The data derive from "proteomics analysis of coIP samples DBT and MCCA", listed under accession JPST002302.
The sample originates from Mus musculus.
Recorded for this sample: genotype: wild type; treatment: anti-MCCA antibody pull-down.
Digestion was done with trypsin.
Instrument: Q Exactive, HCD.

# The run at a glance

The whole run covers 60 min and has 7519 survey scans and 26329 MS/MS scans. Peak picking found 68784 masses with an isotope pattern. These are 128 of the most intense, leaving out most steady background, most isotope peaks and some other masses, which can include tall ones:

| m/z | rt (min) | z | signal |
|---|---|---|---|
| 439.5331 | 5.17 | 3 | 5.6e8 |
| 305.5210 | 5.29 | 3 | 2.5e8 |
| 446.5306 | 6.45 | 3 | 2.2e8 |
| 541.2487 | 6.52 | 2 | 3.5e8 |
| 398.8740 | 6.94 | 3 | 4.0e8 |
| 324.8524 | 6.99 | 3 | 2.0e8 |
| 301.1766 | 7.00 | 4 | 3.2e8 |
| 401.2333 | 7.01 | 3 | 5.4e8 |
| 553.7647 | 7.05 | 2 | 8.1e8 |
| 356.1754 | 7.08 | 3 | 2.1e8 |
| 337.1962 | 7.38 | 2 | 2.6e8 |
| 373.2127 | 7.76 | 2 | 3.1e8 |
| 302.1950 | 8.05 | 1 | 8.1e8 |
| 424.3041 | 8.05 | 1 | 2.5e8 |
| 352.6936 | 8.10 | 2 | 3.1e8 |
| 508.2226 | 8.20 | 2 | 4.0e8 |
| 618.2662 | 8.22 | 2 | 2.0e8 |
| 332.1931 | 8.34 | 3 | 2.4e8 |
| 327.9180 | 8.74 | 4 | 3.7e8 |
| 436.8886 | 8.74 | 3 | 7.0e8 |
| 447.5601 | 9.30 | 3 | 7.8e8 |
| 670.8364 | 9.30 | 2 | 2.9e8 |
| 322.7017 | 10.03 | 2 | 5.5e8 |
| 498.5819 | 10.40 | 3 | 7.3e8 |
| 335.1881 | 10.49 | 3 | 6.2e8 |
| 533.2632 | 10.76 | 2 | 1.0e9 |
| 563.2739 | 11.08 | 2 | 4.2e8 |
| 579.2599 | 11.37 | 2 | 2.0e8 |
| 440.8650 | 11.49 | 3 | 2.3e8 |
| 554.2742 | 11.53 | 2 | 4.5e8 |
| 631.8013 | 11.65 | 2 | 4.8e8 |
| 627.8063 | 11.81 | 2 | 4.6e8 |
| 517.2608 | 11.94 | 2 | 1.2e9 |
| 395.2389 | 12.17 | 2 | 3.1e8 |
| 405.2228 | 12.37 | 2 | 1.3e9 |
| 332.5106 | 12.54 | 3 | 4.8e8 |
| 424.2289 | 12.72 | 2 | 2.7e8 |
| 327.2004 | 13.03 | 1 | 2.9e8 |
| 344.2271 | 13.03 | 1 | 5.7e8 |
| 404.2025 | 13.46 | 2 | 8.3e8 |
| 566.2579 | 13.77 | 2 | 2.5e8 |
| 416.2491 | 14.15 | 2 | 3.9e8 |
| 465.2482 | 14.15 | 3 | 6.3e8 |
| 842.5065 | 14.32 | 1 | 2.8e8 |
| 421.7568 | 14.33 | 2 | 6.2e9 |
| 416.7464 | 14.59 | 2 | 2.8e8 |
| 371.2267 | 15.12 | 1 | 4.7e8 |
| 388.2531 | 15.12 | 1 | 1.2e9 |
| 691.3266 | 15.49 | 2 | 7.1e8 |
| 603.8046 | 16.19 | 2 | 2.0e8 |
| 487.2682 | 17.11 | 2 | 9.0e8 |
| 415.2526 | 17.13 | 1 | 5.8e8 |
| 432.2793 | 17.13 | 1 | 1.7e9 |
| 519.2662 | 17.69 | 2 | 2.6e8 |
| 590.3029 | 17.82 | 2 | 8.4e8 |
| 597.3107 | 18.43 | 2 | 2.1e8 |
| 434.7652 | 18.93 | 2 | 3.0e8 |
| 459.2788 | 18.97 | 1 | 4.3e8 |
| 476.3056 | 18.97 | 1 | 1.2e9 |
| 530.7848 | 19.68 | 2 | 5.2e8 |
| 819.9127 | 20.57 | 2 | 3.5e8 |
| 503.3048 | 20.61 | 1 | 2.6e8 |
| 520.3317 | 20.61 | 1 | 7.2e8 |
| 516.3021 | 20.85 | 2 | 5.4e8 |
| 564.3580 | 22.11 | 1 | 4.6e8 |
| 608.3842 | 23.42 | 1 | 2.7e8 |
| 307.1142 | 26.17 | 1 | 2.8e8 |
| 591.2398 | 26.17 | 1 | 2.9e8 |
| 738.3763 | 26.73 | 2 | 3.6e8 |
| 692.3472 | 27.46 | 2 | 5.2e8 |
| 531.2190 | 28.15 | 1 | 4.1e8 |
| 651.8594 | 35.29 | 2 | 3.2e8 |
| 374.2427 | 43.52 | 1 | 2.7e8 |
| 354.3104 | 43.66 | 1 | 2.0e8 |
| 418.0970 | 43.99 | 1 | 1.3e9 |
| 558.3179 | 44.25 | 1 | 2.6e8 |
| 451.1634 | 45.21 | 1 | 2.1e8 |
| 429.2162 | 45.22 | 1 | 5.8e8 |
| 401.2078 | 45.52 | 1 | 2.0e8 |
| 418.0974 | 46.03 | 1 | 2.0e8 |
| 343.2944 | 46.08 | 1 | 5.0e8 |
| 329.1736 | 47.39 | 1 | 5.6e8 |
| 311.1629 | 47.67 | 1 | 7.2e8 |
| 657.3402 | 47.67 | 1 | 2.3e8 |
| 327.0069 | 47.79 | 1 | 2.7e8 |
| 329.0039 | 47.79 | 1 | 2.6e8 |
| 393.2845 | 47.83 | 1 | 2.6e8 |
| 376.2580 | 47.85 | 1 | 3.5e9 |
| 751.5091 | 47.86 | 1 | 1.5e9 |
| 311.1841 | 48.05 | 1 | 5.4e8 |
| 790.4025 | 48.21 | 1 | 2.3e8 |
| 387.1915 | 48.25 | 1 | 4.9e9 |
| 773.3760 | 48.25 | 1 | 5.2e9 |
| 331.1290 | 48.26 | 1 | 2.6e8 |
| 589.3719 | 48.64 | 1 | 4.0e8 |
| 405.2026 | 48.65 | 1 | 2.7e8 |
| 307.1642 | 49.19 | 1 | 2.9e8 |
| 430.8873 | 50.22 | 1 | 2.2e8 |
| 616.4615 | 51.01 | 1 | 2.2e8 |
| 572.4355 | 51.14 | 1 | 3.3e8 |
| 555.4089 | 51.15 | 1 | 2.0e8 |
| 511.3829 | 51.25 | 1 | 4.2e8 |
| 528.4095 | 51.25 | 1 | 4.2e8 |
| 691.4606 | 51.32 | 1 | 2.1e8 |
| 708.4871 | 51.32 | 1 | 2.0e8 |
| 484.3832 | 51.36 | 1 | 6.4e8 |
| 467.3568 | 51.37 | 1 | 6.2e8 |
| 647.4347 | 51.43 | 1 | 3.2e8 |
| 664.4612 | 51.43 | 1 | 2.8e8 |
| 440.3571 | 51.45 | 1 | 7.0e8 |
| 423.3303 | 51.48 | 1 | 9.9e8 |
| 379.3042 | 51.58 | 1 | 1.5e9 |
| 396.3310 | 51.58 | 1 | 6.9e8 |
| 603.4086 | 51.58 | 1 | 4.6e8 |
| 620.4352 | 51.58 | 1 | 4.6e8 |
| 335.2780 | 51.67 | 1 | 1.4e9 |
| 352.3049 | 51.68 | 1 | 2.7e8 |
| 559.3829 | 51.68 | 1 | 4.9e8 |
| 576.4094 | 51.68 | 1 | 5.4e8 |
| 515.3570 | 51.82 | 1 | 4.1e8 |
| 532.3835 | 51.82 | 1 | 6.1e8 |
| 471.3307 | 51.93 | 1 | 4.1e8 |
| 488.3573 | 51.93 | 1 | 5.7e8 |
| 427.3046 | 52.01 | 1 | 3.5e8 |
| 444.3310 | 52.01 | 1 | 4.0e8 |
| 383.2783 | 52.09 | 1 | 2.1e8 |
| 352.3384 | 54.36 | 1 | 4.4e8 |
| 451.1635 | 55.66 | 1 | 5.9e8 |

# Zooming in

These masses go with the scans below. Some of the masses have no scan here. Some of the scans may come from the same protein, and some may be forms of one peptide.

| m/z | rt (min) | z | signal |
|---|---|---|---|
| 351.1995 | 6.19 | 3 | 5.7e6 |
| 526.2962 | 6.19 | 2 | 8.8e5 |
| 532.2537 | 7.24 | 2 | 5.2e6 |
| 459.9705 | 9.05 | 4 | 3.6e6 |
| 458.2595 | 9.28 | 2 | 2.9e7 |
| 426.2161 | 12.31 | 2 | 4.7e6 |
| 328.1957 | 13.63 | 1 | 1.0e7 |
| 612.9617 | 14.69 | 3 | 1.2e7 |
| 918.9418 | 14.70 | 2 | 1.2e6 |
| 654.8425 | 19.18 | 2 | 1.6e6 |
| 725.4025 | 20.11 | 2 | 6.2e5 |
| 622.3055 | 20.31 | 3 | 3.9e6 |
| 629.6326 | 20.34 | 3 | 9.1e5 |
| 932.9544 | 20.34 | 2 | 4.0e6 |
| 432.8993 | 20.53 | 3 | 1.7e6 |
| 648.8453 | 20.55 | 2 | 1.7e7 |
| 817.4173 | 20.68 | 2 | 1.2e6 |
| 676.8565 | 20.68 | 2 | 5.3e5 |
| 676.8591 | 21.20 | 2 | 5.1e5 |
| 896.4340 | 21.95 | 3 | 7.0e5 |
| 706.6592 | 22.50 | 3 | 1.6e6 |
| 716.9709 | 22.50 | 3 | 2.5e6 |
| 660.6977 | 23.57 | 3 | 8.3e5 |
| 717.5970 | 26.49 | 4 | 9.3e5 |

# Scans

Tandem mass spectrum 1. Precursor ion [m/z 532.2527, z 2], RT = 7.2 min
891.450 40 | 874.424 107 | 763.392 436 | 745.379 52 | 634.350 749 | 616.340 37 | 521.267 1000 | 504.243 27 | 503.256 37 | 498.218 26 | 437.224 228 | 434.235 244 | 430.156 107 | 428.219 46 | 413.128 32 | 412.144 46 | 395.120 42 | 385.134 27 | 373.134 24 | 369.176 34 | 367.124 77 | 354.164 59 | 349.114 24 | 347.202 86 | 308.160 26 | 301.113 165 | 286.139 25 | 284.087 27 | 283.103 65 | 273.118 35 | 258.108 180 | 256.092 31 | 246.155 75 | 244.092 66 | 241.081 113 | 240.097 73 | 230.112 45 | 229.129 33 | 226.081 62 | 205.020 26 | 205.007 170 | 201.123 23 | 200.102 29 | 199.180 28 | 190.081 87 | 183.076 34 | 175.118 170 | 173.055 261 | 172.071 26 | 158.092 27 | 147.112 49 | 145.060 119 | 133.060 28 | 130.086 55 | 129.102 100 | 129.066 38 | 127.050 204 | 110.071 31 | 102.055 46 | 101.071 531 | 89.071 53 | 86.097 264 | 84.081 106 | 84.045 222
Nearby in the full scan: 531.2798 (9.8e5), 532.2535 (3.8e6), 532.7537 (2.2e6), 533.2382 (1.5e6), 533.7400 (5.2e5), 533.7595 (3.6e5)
Proposed peptide: GDQELSSTAR (firm, 99%)
From: Titin (Ttn, A2ASS6)
Assignments:
521.267 y5
634.350 y6
101.071 immonium Q
763.392 y7
86.097 immonium L/I
173.055 b2
434.235 y4
437.224 y8-H2O^2
84.045 immonium E-H2O
258.108 QE internal
175.118 y1
301.113 b3
145.060 a2
874.424 y8-NH3
430.156 b4
347.202 y3
246.155 y2
240.097 QE-H2O internal
244.092 DQ internal
283.103 b3-H2O
745.379 y7-H2O
412.144 b4-H2O
102.055 immonium E
230.112 QE-CO internal
891.450 y8
616.340 y6-H2O
503.256 y5-H2O
273.118 a3
229.129 y2-NH3
413.128 b4-NH3
504.243 y5-NH3
158.092 y1-NH3
284.087 b3-NH3
373.134 DQE internal
201.123 LS internal

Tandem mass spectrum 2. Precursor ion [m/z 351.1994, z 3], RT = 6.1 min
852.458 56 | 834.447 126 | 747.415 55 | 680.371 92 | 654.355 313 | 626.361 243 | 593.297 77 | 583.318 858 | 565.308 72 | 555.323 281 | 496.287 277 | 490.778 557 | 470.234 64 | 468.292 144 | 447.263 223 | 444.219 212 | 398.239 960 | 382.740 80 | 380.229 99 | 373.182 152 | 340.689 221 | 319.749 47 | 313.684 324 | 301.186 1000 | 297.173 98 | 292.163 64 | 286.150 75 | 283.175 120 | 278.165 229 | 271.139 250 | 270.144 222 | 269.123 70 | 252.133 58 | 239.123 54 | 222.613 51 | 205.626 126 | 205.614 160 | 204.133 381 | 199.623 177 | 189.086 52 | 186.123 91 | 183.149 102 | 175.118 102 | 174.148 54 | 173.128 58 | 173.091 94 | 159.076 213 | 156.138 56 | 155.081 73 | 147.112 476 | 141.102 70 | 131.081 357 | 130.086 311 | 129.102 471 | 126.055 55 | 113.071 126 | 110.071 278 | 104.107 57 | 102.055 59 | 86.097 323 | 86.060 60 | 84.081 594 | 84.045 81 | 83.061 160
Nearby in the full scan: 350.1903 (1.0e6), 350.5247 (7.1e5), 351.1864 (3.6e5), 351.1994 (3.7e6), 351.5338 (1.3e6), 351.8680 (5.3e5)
Proposed peptide: ASERPLPPGK (firm, 99%)
From: Titin (Ttn, A2ASS6)
Assignments:
301.186 y3
398.239 y4
84.081 immonium K-NH3
490.778 y9^2
147.112 y1
129.102 y1-H2O
204.133 y2
131.081 a2
86.097 immonium L/I
654.355 b6
130.086 y1-NH3
496.287 ERPL internal
271.139 b5^2
626.361 a6
447.263 y8^2
159.076 b2
444.219 b4
199.623 y4^2
373.182 SER internal
283.175 y3-H2O
380.229 y4-H2O
186.123 y2-H2O
84.045 immonium E-H2O
382.740 y7^2
286.150 ER internal
155.081 PG internal
470.234 SERP internal
102.055 immonium E
252.133 PPG internal
222.613 b4^2

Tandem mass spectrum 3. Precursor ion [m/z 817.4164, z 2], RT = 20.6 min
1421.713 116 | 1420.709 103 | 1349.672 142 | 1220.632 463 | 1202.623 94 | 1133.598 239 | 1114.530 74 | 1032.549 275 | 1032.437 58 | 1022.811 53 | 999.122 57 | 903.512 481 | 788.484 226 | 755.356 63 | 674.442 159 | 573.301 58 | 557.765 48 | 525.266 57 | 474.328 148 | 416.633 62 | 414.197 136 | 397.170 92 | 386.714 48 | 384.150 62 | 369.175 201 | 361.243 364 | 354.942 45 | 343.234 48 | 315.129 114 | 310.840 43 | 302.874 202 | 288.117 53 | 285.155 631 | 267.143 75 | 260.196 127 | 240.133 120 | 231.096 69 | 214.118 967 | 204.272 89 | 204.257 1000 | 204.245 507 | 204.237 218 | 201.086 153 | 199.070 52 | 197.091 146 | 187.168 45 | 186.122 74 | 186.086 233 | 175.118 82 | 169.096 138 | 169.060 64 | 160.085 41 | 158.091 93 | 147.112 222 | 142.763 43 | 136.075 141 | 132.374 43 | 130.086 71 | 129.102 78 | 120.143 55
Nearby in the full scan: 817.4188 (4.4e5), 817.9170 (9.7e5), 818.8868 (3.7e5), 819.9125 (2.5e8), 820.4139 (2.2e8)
Proposed peptide: VNAESTEN[Deamidated]NSLLTIK (good, 95%); else VNAESTENN[Deamidated]SLLTIK (speculative, 5%)
From: Titin (Ttn, A2ASS6)
Assignments under the best match:
214.118 b2
285.155 b3
903.512 y8
1220.632 y11
361.243 y3
1032.549 y9
1133.598 y10
186.086 NA internal
788.484 y7
147.112 y1
674.442 y6
201.086 AE internal
474.328 y4
197.091 b2-NH3
1349.672 y12
414.197 b4
260.196 y2
1421.713 y13+i
315.129 NAE internal
1420.709 y13
1202.623 y11-H2O
158.091 NA-CO internal
397.170 b4-NH3
129.102 y1-H2O
267.143 b3-H2O
186.122 a2
130.086 y1-NH3
231.096 TE internal
288.117 AES internal
343.234 y3-H2O

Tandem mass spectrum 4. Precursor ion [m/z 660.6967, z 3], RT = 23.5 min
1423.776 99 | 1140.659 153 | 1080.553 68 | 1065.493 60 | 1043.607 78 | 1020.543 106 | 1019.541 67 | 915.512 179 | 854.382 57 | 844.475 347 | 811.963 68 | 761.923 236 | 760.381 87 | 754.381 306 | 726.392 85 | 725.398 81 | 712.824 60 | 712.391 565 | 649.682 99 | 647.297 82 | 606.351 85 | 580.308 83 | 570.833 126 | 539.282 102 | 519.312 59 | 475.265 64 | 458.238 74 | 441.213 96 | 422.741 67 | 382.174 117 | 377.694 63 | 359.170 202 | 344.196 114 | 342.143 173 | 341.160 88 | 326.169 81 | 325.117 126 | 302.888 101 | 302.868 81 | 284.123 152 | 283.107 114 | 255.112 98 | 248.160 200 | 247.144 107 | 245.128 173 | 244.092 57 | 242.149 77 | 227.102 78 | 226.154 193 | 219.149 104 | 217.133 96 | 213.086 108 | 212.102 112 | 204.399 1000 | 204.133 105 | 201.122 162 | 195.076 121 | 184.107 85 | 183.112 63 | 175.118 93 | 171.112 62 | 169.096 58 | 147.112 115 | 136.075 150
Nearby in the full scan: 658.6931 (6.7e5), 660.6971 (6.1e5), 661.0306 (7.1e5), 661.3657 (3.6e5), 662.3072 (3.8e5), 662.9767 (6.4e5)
Proposed peptide: NPFVVPDAPKAPEVTAVTK (firm, 99%)
From: Titin (Ttn, A2ASS6)
Assignments:
712.391 y14^2
844.475 y8
761.923 y15^2
359.170 b3
248.160 y2
226.154 PK internal
915.512 y9
342.143 b3-NH3
245.128 PF internal
201.122 y4-NH3^2
1140.659 y11
284.123 PDA internal
570.833 y11^2
195.076 b2-NH3
147.112 y1
344.196 PFV internal
212.102 b2
213.086 PD internal
247.144 FV internal
219.149 FV-CO internal
1423.776 y14
441.213 b4-NH3
217.133 PF-CO internal
341.160 b3-H2O
184.107 a2
606.351 y12^2
580.308 PDAPKA internal
326.169 PEV internal
1043.607 y10
227.102 PE internal
458.238 b4
422.741 y8^2
171.112 AV internal
519.312 y5
169.096 AP internal

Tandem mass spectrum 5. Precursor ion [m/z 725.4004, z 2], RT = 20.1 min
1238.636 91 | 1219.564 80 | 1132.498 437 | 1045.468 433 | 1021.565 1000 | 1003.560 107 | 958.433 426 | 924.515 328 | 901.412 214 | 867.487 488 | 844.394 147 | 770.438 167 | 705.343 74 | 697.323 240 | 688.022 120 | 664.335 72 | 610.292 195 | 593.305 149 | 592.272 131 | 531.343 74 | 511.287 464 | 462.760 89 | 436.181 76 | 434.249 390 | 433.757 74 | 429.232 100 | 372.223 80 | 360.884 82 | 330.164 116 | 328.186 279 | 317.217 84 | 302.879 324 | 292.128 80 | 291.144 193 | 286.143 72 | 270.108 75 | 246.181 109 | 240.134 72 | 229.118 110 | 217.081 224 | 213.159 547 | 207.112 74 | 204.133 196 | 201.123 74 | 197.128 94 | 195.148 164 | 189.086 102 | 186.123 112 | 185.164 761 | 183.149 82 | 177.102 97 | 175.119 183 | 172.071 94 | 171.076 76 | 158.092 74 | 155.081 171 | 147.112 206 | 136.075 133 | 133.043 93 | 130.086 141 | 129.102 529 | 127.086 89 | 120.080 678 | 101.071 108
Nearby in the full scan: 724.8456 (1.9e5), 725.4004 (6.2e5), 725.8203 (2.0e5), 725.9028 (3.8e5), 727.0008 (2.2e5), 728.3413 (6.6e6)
Proposed peptide: VLDTPGPPQN[Deamidated]LAVK (tentative, 50%); else VLDTPGPPQ[Deamidated]NLAVK (tentative, 45%)
From: Titin (Ttn, A2ASS6)
Assignments under the best match:
1021.565 y10
185.164 a2
213.159 b2
129.102 y1-H2O
867.487 y8
511.287 y10^2
434.249 y8^2
924.515 y9
328.186 b3
217.081 DT internal
147.112 y1
155.081 PG internal
770.438 y7
195.148 b2-H2O
130.086 y1-NH3
592.272 PGPPQN[Deamidated] internal
330.164 LDT internal
229.118 LD internal
246.181 y2
101.071 immonium Q
189.086 DT-CO internal
429.232 b4
127.086 PG-CO internal
462.760 y9^2
317.217 y3
201.123 LD-CO internal

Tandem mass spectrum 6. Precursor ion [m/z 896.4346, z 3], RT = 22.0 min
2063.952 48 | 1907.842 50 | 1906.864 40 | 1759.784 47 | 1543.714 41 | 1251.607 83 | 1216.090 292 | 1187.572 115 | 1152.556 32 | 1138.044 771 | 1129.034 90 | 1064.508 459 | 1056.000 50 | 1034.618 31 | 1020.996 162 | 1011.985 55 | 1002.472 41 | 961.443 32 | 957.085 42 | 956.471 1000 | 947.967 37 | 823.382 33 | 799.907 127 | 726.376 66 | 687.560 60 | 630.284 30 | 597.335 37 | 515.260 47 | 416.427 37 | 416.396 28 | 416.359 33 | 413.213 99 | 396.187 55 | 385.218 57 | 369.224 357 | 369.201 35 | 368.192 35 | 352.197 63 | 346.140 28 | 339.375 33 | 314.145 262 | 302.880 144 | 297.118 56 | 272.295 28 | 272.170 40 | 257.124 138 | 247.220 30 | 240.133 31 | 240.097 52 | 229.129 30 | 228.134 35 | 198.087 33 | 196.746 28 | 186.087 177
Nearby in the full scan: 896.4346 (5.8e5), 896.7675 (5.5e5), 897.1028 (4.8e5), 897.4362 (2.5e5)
Proposed peptide: NAAGVFSEPSESTGAITARDEVEPPR (good, 90%)
From: Titin (Ttn, A2ASS6)
Assignments:
956.471 y18^2
1138.044 y21^2
1064.508 y20^2
369.224 y3
1216.090 y23^2
314.145 b4
186.087 b2
1020.996 y19^2
257.124 b3
799.907 y15^2
1187.572 y22^2
413.213 b5
1129.034 y21-H2O^2
1251.607 y24^2
726.376 y6
352.197 y3-NH3
385.218 a5
297.118 b4-NH3
1011.985 y19-H2O^2
396.187 b5-NH3
240.097 b3-NH3
1056.000 y20-NH3^2
272.170 y2
947.967 y18-NH3^2
597.335 y5
228.134 AGV internal
1152.556 y10-NH3
229.129 a3
630.284 b7-NH3

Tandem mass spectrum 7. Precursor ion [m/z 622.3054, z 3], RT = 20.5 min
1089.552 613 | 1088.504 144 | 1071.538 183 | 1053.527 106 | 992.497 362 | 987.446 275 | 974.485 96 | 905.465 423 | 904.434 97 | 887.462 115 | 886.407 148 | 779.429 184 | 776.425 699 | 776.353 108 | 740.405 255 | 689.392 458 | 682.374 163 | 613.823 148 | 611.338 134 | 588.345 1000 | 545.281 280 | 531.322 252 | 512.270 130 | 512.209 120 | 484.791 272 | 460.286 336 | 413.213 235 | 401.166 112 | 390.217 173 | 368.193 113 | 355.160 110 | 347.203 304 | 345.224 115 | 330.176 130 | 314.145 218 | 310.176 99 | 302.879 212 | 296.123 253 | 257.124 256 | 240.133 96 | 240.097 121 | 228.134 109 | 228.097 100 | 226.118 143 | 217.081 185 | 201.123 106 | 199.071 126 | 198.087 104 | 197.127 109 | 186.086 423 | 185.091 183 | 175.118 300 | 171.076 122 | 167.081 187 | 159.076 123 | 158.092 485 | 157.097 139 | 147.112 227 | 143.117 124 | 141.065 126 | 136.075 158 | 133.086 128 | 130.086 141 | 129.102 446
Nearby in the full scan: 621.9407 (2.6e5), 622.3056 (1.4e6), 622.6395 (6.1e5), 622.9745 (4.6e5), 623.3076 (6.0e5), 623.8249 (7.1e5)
Compared with scan 6, the neutral mass is about 822.39 Da lighter. Recurring here: scan 6's b2, b3, b4 and b5. Shifted by that mass, divided by the ion's charge: scan 6's y18^2 to 545.281 (y11^2 here).
Proposed peptide: NAAGVFSEPSESTGAITAR (firm, 99%)
From: Titin (Ttn, A2ASS6)
Assignments:
588.345 y6
776.425 y8
1089.552 y11
158.092 a2
689.392 y7
129.102 GV-CO internal
905.465 y9
186.086 b2
992.497 y10
460.286 y4
347.203 y3
175.118 y1
545.281 y11^2
257.124 b3
531.322 y5
413.213 b5
314.145 b4
167.081 PS-H2O internal
217.081 SE internal
185.091 PS internal
1071.538 y11-H2O
157.097 GV internal
330.176 y3-NH3
141.065 TG-H2O internal
199.071 SE-H2O internal
159.076 TG internal
240.097 b3-NH3
887.462 y9-H2O
401.166 SEPS internal
228.134 AGV internal
776.353 b8
974.485 y10-H2O

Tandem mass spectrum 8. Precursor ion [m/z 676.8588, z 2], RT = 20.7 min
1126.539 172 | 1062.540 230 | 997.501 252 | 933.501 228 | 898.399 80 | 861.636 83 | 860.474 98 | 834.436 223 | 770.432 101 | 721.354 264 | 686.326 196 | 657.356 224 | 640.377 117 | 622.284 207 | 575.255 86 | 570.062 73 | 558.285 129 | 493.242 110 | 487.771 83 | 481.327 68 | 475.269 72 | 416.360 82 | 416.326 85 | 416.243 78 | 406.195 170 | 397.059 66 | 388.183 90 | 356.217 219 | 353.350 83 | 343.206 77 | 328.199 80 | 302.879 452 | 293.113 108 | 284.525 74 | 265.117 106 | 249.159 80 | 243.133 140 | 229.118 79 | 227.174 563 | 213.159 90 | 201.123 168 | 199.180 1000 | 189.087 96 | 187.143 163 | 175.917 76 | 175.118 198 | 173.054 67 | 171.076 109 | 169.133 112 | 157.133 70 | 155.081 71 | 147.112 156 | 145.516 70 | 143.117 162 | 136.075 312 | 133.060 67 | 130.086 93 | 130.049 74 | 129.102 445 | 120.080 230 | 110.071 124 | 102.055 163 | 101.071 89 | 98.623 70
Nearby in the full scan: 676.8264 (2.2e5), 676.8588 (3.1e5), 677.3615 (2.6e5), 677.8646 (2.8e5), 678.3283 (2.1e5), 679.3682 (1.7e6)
Proposed peptide: IIQ[Deamidated]YIVEM[Oxidation]QAK (firm, 99%)
From: Titin (Ttn, A2ASS6)
Assignments:
199.180 a2
227.174 b2
129.102 y1-H2O
136.075 immonium Y
721.354 y6
997.501 y8
1062.540 y9-CH4SO
933.501 y8-CH4SO
657.356 y6-CH4SO
834.436 y7
356.217 b3
622.284 y5
1126.539 y9
406.195 IQ[Deamidated]Y internal
201.123 y2-NH3
102.055 immonium E
147.112 y1
558.285 y5-CH4SO
493.242 y4
860.474 b7
130.086 y1-NH3
101.071 immonium Q
328.199 y3-H2O

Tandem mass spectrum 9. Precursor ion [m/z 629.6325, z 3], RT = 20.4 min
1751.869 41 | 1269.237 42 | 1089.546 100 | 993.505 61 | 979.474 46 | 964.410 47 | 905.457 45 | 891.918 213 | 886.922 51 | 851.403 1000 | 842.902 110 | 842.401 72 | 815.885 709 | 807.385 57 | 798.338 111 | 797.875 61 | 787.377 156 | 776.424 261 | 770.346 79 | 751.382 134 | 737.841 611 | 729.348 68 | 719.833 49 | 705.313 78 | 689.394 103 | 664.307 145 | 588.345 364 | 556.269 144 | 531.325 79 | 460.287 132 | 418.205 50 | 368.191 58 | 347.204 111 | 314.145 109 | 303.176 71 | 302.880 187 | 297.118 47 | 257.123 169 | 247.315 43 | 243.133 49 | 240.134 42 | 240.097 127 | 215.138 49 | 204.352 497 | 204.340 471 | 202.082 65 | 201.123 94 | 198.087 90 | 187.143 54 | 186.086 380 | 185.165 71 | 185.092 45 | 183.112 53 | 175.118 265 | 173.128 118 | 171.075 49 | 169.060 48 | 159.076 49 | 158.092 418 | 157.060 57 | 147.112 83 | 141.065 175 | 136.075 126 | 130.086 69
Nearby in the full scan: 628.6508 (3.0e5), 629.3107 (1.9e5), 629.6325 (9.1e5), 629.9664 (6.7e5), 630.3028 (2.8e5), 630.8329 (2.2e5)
Compared with scan 7, the neutral mass is about 21.98 Da heavier. Shared peaks include that scan's y1, y3, y4, y5, y6, y7, y8 and y11. Moved by the same mass: scan 7's b8 to 798.338.
Proposed peptide: NAAGVFSEPSESTGAITAR with a sodium ion in place of a proton (+21.982 Da); the site is not settled (good, 90%)
From: Titin (Ttn, A2ASS6)
Assignments:
851.403 y17^2
815.885 y16^2
737.841 y14^2
158.092 a2
186.086 b2
588.345 y6
175.118 y1
776.424 y8
141.065 TG-H2O internal
257.123 b3
787.377 y15^2
664.307 y13^2
460.287 y4
240.097 b3-NH3
798.338 b8
347.204 y3
842.902 y17-H2O^2+i
314.145 b4
689.394 y7
1089.546 y11
531.325 y5
770.346 a8
842.401 y17-H2O^2
187.143 IT-CO internal
886.922 y18^2
159.076 TG internal
215.138 IT internal
169.060 b2-NH3
964.410 b10-H2O
297.118 b4-NH3
185.092 PS internal

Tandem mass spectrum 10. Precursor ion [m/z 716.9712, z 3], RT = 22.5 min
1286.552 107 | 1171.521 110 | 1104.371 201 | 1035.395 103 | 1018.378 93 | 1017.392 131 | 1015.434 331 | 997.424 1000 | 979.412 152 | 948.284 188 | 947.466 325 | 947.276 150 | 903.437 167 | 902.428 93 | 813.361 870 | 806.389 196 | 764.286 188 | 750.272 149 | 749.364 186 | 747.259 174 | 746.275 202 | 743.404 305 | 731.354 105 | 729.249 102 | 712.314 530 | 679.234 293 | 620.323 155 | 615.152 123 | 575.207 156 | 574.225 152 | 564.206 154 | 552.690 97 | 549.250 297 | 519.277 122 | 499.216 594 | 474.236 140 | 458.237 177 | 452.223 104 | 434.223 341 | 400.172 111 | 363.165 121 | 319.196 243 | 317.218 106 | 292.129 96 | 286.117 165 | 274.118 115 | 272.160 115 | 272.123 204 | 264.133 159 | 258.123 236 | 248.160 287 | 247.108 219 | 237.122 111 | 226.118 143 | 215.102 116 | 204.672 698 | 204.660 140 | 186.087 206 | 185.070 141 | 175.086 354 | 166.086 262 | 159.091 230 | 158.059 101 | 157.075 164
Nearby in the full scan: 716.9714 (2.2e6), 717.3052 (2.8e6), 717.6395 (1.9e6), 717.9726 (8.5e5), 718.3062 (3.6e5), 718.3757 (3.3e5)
Proposed peptide: VM[Oxidation]AENEFGVGVPTETSDAVK and an iron(III) ion in place of three protons (+52.911 Da), position not fixed by the fragments (tentative, 40%)
From: Titin (Ttn, A2ASS6), if the peptide is right
Assignments:
947.466 y9
247.108 b2
749.364 y7
620.323 y6
947.276 b8
474.236 y9^2
519.277 y5
317.218 y3
731.354 y7-H2O

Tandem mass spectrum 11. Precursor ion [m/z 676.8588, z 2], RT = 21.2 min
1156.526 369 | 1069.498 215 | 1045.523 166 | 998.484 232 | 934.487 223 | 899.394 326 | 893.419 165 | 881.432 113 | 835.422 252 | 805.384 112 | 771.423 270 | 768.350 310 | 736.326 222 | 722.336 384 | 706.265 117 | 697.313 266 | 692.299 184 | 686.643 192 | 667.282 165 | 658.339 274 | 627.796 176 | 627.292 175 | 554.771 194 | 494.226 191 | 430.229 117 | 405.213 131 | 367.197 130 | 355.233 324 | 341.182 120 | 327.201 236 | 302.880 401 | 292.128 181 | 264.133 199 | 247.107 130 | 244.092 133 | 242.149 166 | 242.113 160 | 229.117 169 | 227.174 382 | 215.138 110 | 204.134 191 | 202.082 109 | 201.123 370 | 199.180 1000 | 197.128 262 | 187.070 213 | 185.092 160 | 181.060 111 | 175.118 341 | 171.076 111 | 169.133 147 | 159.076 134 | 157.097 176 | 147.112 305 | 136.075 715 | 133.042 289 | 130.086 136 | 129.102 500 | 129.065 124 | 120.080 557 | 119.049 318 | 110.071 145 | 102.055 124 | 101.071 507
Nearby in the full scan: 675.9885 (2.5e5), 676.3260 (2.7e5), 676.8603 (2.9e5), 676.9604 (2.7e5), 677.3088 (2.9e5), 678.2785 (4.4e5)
Proposed peptide: IIQYIVEM[Oxidation]Q[Deamidated]AK (good, 95%)
From: Titin (Ttn, A2ASS6)
Assignments:
199.180 a2
136.075 immonium Y
101.071 immonium Q
129.102 y1-H2O
722.336 y6
227.174 b2
201.123 y2-NH3
355.233 b3
147.112 y1
658.339 y6-CH4SO
771.423 y7-CH4SO
835.422 y7
998.484 y8
934.487 y8-CH4SO
554.771 y9-H2O^2
494.226 y4
130.086 y1-NH3
405.213 IQY internal
102.055 immonium E
430.229 y4-CH4SO

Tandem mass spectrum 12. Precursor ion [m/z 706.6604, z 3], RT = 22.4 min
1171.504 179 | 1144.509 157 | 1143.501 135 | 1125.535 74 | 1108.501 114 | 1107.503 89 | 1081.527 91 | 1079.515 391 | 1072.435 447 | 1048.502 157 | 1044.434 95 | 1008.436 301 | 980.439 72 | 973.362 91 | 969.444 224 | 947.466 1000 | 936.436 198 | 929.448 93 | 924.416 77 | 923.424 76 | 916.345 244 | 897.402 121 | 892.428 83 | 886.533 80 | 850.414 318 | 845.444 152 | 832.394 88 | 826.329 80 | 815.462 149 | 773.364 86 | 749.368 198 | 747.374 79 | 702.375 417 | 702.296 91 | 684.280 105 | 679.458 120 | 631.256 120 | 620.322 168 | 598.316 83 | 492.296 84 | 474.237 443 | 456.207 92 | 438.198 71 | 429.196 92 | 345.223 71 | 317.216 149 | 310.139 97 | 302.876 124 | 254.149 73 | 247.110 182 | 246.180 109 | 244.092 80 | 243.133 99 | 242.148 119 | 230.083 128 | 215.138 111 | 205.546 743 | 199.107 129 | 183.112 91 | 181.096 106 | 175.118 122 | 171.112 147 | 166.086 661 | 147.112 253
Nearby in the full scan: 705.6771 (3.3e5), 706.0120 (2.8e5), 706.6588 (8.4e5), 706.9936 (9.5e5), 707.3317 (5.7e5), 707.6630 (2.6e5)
Proposed peptide: VM[Oxidation]AENEFGVGVPTETSDAVK and a sodium ion in place of a proton (+21.982 Da), position not fixed by the fragments (good, 90%)
From: Titin (Ttn, A2ASS6)
Assignments:
947.466 y9
1072.435 b10
474.237 y9^2
850.414 y8
1008.436 b10-CH4SO
147.112 y1
916.345 b8
749.368 y7
936.436 y18^2
247.110 b2
1171.504 b11
620.322 y6
1144.509 a11+i
317.216 y3
1143.501 a11
631.256 PTETSD internal
1108.501 b11-CH4SO+i
246.180 y2
1044.434 a10
929.448 y9-H2O
429.196 PTET internal
183.112 b2-CH4SO
1107.503 b11-CH4SO
254.149 b3-CH4SO

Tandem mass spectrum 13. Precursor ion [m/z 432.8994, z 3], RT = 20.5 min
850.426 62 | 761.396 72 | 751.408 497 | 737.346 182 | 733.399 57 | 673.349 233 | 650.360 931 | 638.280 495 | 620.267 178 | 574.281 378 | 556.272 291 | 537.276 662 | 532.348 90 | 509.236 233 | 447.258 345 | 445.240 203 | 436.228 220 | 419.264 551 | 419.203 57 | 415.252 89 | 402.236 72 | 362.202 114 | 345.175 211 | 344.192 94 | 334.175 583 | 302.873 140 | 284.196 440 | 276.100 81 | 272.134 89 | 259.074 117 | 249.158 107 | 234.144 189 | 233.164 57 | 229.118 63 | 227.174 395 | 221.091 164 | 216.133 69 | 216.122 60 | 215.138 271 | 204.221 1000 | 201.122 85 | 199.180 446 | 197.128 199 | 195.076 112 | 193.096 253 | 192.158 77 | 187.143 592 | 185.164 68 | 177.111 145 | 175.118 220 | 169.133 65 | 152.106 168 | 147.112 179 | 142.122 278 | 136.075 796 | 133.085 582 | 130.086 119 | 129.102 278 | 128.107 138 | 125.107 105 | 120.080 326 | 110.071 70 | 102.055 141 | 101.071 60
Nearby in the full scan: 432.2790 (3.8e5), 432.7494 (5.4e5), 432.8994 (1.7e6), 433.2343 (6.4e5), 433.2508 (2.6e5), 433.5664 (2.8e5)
Proposed peptide: ILGYIVEM[Oxidation]QSK (firm, 99%)
From: Titin (Ttn, A2ASS6)
Assignments:
136.075 immonium Y
334.175 LGY internal
419.264 a4
638.280 y5
199.180 a2
284.196 b3
227.174 b2
574.281 y5-CH4SO
447.258 b4
129.102 y1-H2O
673.349 y6-CH4SO
509.236 y4
345.175 y3-NH3
445.240 y4-CH4SO
234.144 y2
737.346 y6
147.112 y1
620.267 y5-H2O
102.055 immonium E
130.086 y1-NH3
362.202 y3
344.192 y3-H2O
216.133 y2-H2O
850.426 y7
101.071 immonium Q

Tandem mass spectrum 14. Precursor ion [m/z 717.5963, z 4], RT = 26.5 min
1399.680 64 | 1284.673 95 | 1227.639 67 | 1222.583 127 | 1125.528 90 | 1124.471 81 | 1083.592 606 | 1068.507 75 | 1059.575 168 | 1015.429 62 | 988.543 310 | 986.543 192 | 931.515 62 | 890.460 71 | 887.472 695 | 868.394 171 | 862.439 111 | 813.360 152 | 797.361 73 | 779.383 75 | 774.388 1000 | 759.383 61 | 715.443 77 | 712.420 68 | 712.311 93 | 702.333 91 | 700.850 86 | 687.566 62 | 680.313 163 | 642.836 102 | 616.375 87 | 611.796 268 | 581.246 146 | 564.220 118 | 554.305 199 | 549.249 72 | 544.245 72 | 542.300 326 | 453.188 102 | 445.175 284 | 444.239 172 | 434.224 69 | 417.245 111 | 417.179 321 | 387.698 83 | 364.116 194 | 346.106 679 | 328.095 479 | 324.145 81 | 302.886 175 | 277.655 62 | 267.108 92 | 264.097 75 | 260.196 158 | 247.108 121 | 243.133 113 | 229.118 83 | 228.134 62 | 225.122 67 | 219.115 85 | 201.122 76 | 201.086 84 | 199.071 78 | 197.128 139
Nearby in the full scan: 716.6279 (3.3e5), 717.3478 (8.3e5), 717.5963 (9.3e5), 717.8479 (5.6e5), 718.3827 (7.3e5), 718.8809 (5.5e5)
Proposed peptide: ESM[Oxidation]VVQWHEPINN[Deamidated]GGSPVIGYHLER via the M+2 peak (fair, 80%); else ESM[Oxidation]VVQWHEPIN[Deamidated]NGGSPVIGYHLER via the M+2 peak (speculative, 10%)
From: Titin (Ttn, A2ASS6)
Assignments under the best match:
774.388 y6
887.472 y7
346.106 b3-H2O
1083.592 y9
542.300 y9^2
445.175 b4-H2O
554.305 y4
364.116 b3
986.543 y8
444.239 y7^2
581.246 QWHE internal
197.128 PV internal
243.133 LE internal
862.439 y16^2
417.245 y3
453.188 WHE internal
642.836 y12^2
1284.673 y12
267.108 HE internal
387.698 y6^2
324.145 WH internal
1124.471 b9-H2O
199.071 b2-H2O
544.245 b5-H2O
1227.639 y11
225.122 LE-H2O internal
277.655 y4^2
228.134 VQ internal

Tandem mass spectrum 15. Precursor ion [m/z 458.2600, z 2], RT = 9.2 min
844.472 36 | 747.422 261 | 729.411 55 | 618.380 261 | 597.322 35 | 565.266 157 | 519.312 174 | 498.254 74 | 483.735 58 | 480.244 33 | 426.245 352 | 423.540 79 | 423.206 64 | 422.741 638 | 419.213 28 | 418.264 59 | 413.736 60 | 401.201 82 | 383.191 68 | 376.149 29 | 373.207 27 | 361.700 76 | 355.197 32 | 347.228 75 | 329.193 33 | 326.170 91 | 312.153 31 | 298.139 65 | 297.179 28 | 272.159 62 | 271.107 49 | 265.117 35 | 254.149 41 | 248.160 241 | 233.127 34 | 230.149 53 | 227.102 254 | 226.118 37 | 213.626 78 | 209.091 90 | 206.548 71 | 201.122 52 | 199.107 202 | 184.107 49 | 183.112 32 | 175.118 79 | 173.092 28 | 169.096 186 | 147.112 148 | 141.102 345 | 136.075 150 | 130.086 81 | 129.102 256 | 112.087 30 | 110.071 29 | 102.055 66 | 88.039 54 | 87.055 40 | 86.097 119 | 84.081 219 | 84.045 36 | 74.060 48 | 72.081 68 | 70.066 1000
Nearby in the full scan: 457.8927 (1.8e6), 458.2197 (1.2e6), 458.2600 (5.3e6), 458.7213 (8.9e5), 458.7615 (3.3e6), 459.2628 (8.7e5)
Against scan 4, the neutral mass is about 1064.56 Da lighter. The peaks in common include scan 4's y1, y2, y5, y8 and y8^2.
Proposed peptide: APEVTAVTK (firm, 99%)
From: Titin (Ttn, A2ASS6)
Assignments:
70.066 immonium P
422.741 y8^2
141.102 a2
618.380 y6
747.422 y7
129.102 y1-H2O
227.102 PE internal
248.160 y2
84.081 immonium K-NH3
199.107 PE-CO internal
169.096 b2
519.312 y5
147.112 y1
326.170 PEV internal
209.091 PE-H2O internal
401.201 EVTA internal
130.086 y1-NH3
347.228 y3
498.254 b5
72.081 immonium V
102.055 immonium E
298.139 b3
272.159 VTA internal
413.736 y8-H2O^2
418.264 y4
729.411 y7-H2O
230.149 y2-H2O
201.122 y4-NH3^2
74.060 immonium T
254.149 VTA-H2O internal
84.045 immonium E-H2O
844.472 y8
597.322 PEVTAV internal
480.244 b5-H2O
173.092 TA internal
373.207 TAVT internal

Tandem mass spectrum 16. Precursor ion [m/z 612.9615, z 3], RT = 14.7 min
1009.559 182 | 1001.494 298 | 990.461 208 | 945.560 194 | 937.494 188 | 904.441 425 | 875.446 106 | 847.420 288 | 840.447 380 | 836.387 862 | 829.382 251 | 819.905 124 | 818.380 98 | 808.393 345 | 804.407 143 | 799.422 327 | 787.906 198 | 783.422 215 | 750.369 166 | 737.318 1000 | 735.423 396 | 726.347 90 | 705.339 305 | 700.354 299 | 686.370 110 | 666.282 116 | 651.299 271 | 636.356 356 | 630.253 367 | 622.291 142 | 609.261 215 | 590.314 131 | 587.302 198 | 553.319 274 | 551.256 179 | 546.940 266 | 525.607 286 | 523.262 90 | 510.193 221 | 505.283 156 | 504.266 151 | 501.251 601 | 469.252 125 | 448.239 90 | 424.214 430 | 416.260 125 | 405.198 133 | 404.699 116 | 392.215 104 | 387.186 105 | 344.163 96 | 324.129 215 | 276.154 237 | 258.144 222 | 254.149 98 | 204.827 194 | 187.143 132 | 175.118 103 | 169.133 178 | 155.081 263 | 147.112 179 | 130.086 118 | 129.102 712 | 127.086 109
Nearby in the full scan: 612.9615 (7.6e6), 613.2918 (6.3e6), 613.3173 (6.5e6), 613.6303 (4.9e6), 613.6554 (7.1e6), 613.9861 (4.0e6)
Proposed peptide: AGVGEHADVPGPVM[Oxidation]VEEK (firm, 99%)
From: Titin (Ttn, A2ASS6)
Assignments:
737.318 b8
836.387 b9
129.102 y1-H2O
501.251 y9^2
424.214 y7^2
904.441 y8
840.447 y8-CH4SO
808.393 a9
1001.494 y9
847.420 y7
651.299 y5
276.154 y2
258.144 y2-H2O
783.422 y7-CH4SO
324.129 GEH internal
990.461 b11
587.302 y5-CH4SO
937.494 y9-CH4SO
147.112 y1
551.256 b6
750.369 y6
504.266 y4
622.291 b7
405.198 y3
469.252 y9-CH4SO^2
130.086 y1-NH3
686.370 y6-CH4SO
387.186 y3-H2O
392.215 y7-CH4SO^2
818.380 b9-H2O
254.149 VPG internal
344.163 PVM[Oxidation] internal
523.262 a6
Likely co-fragmented peptide: KAPGVM[Oxidation]DNPLVM[Oxidation]HQLR, charge 3, m/z 613.32; its peaks: y1 175.118, y3 416.260, y4 553.319, y5 700.354, y6 799.422, b8 829.382, y8 1009.559

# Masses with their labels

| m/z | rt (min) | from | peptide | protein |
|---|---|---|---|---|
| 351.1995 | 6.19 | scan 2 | ASERPLPPGK | Ttn |
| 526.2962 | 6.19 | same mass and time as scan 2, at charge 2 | ASERPLPPGK | Ttn |
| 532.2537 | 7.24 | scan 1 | GDQELSSTAR | Ttn |
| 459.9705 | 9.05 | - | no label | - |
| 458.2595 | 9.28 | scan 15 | APEVTAVTK | Ttn |
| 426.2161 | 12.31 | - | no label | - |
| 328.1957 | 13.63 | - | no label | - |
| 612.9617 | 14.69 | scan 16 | AGVGEHADVPGPVM[Oxidation]VEEK | Ttn |
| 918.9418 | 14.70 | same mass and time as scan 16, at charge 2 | AGVGEHADVPGPVM[Oxidation]VEEK | Ttn |
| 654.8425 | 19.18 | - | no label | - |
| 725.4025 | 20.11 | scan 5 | VLDTPGPPQN[Deamidated]LAVK (site uncertain) | Ttn |
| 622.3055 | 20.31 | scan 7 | NAAGVFSEPSESTGAITAR | Ttn |
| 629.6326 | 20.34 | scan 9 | NAAGVFSEPSESTGAITAR with a sodium ion in place of a proton (+21.982 Da) (unlocalised) | Ttn |
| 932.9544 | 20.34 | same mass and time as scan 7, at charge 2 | NAAGVFSEPSESTGAITAR | Ttn |
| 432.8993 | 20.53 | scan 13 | ILGYIVEM[Oxidation]QSK | Ttn |
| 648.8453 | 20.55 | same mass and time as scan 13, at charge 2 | ILGYIVEM[Oxidation]QSK | Ttn |
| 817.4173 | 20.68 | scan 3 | VNAESTEN[Deamidated]NSLLTIK (site uncertain) | Ttn |
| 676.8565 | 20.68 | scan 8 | IIQ[Deamidated]YIVEM[Oxidation]QAK | Ttn |
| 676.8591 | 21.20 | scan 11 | IIQYIVEM[Oxidation]Q[Deamidated]AK | Ttn |
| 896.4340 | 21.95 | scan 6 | NAAGVFSEPSESTGAITARDEVEPPR | Ttn |
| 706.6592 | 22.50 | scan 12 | VM[Oxidation]AENEFGVGVPTETSDAVK with a sodium ion in place of a proton (+21.982 Da); the site is not settled | Ttn |
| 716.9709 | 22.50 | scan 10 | VM[Oxidation]AENEFGVGVPTETSDAVK + an iron(III) ion in place of three protons (+52.911 Da) (site open) (only a guess) | Ttn, if the peptide is right |
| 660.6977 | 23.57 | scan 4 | NPFVVPDAPKAPEVTAVTK | Ttn |
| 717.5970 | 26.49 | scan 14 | ESM[Oxidation]VVQWHEPINN[Deamidated]GGSPVIGYHLER via the M+2 peak (uncertain) | Ttn |

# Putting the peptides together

- Scans 1, 2, 3, 4, 5, 6, 7, 8, 9, 11, 12, 13, 14, 15 and 16: 13 peptides of Titin (Ttn, A2ASS6). These scans cover residues 23834-23843, 23869-23879, 23983-23997, 24306-24331, 24369-24378, 24521-24539, 24708-24725, 24951-24961, 25226-25250, 25901-25914 and 25978-25997 of its 35213 residues. Scan 10 may belong here too.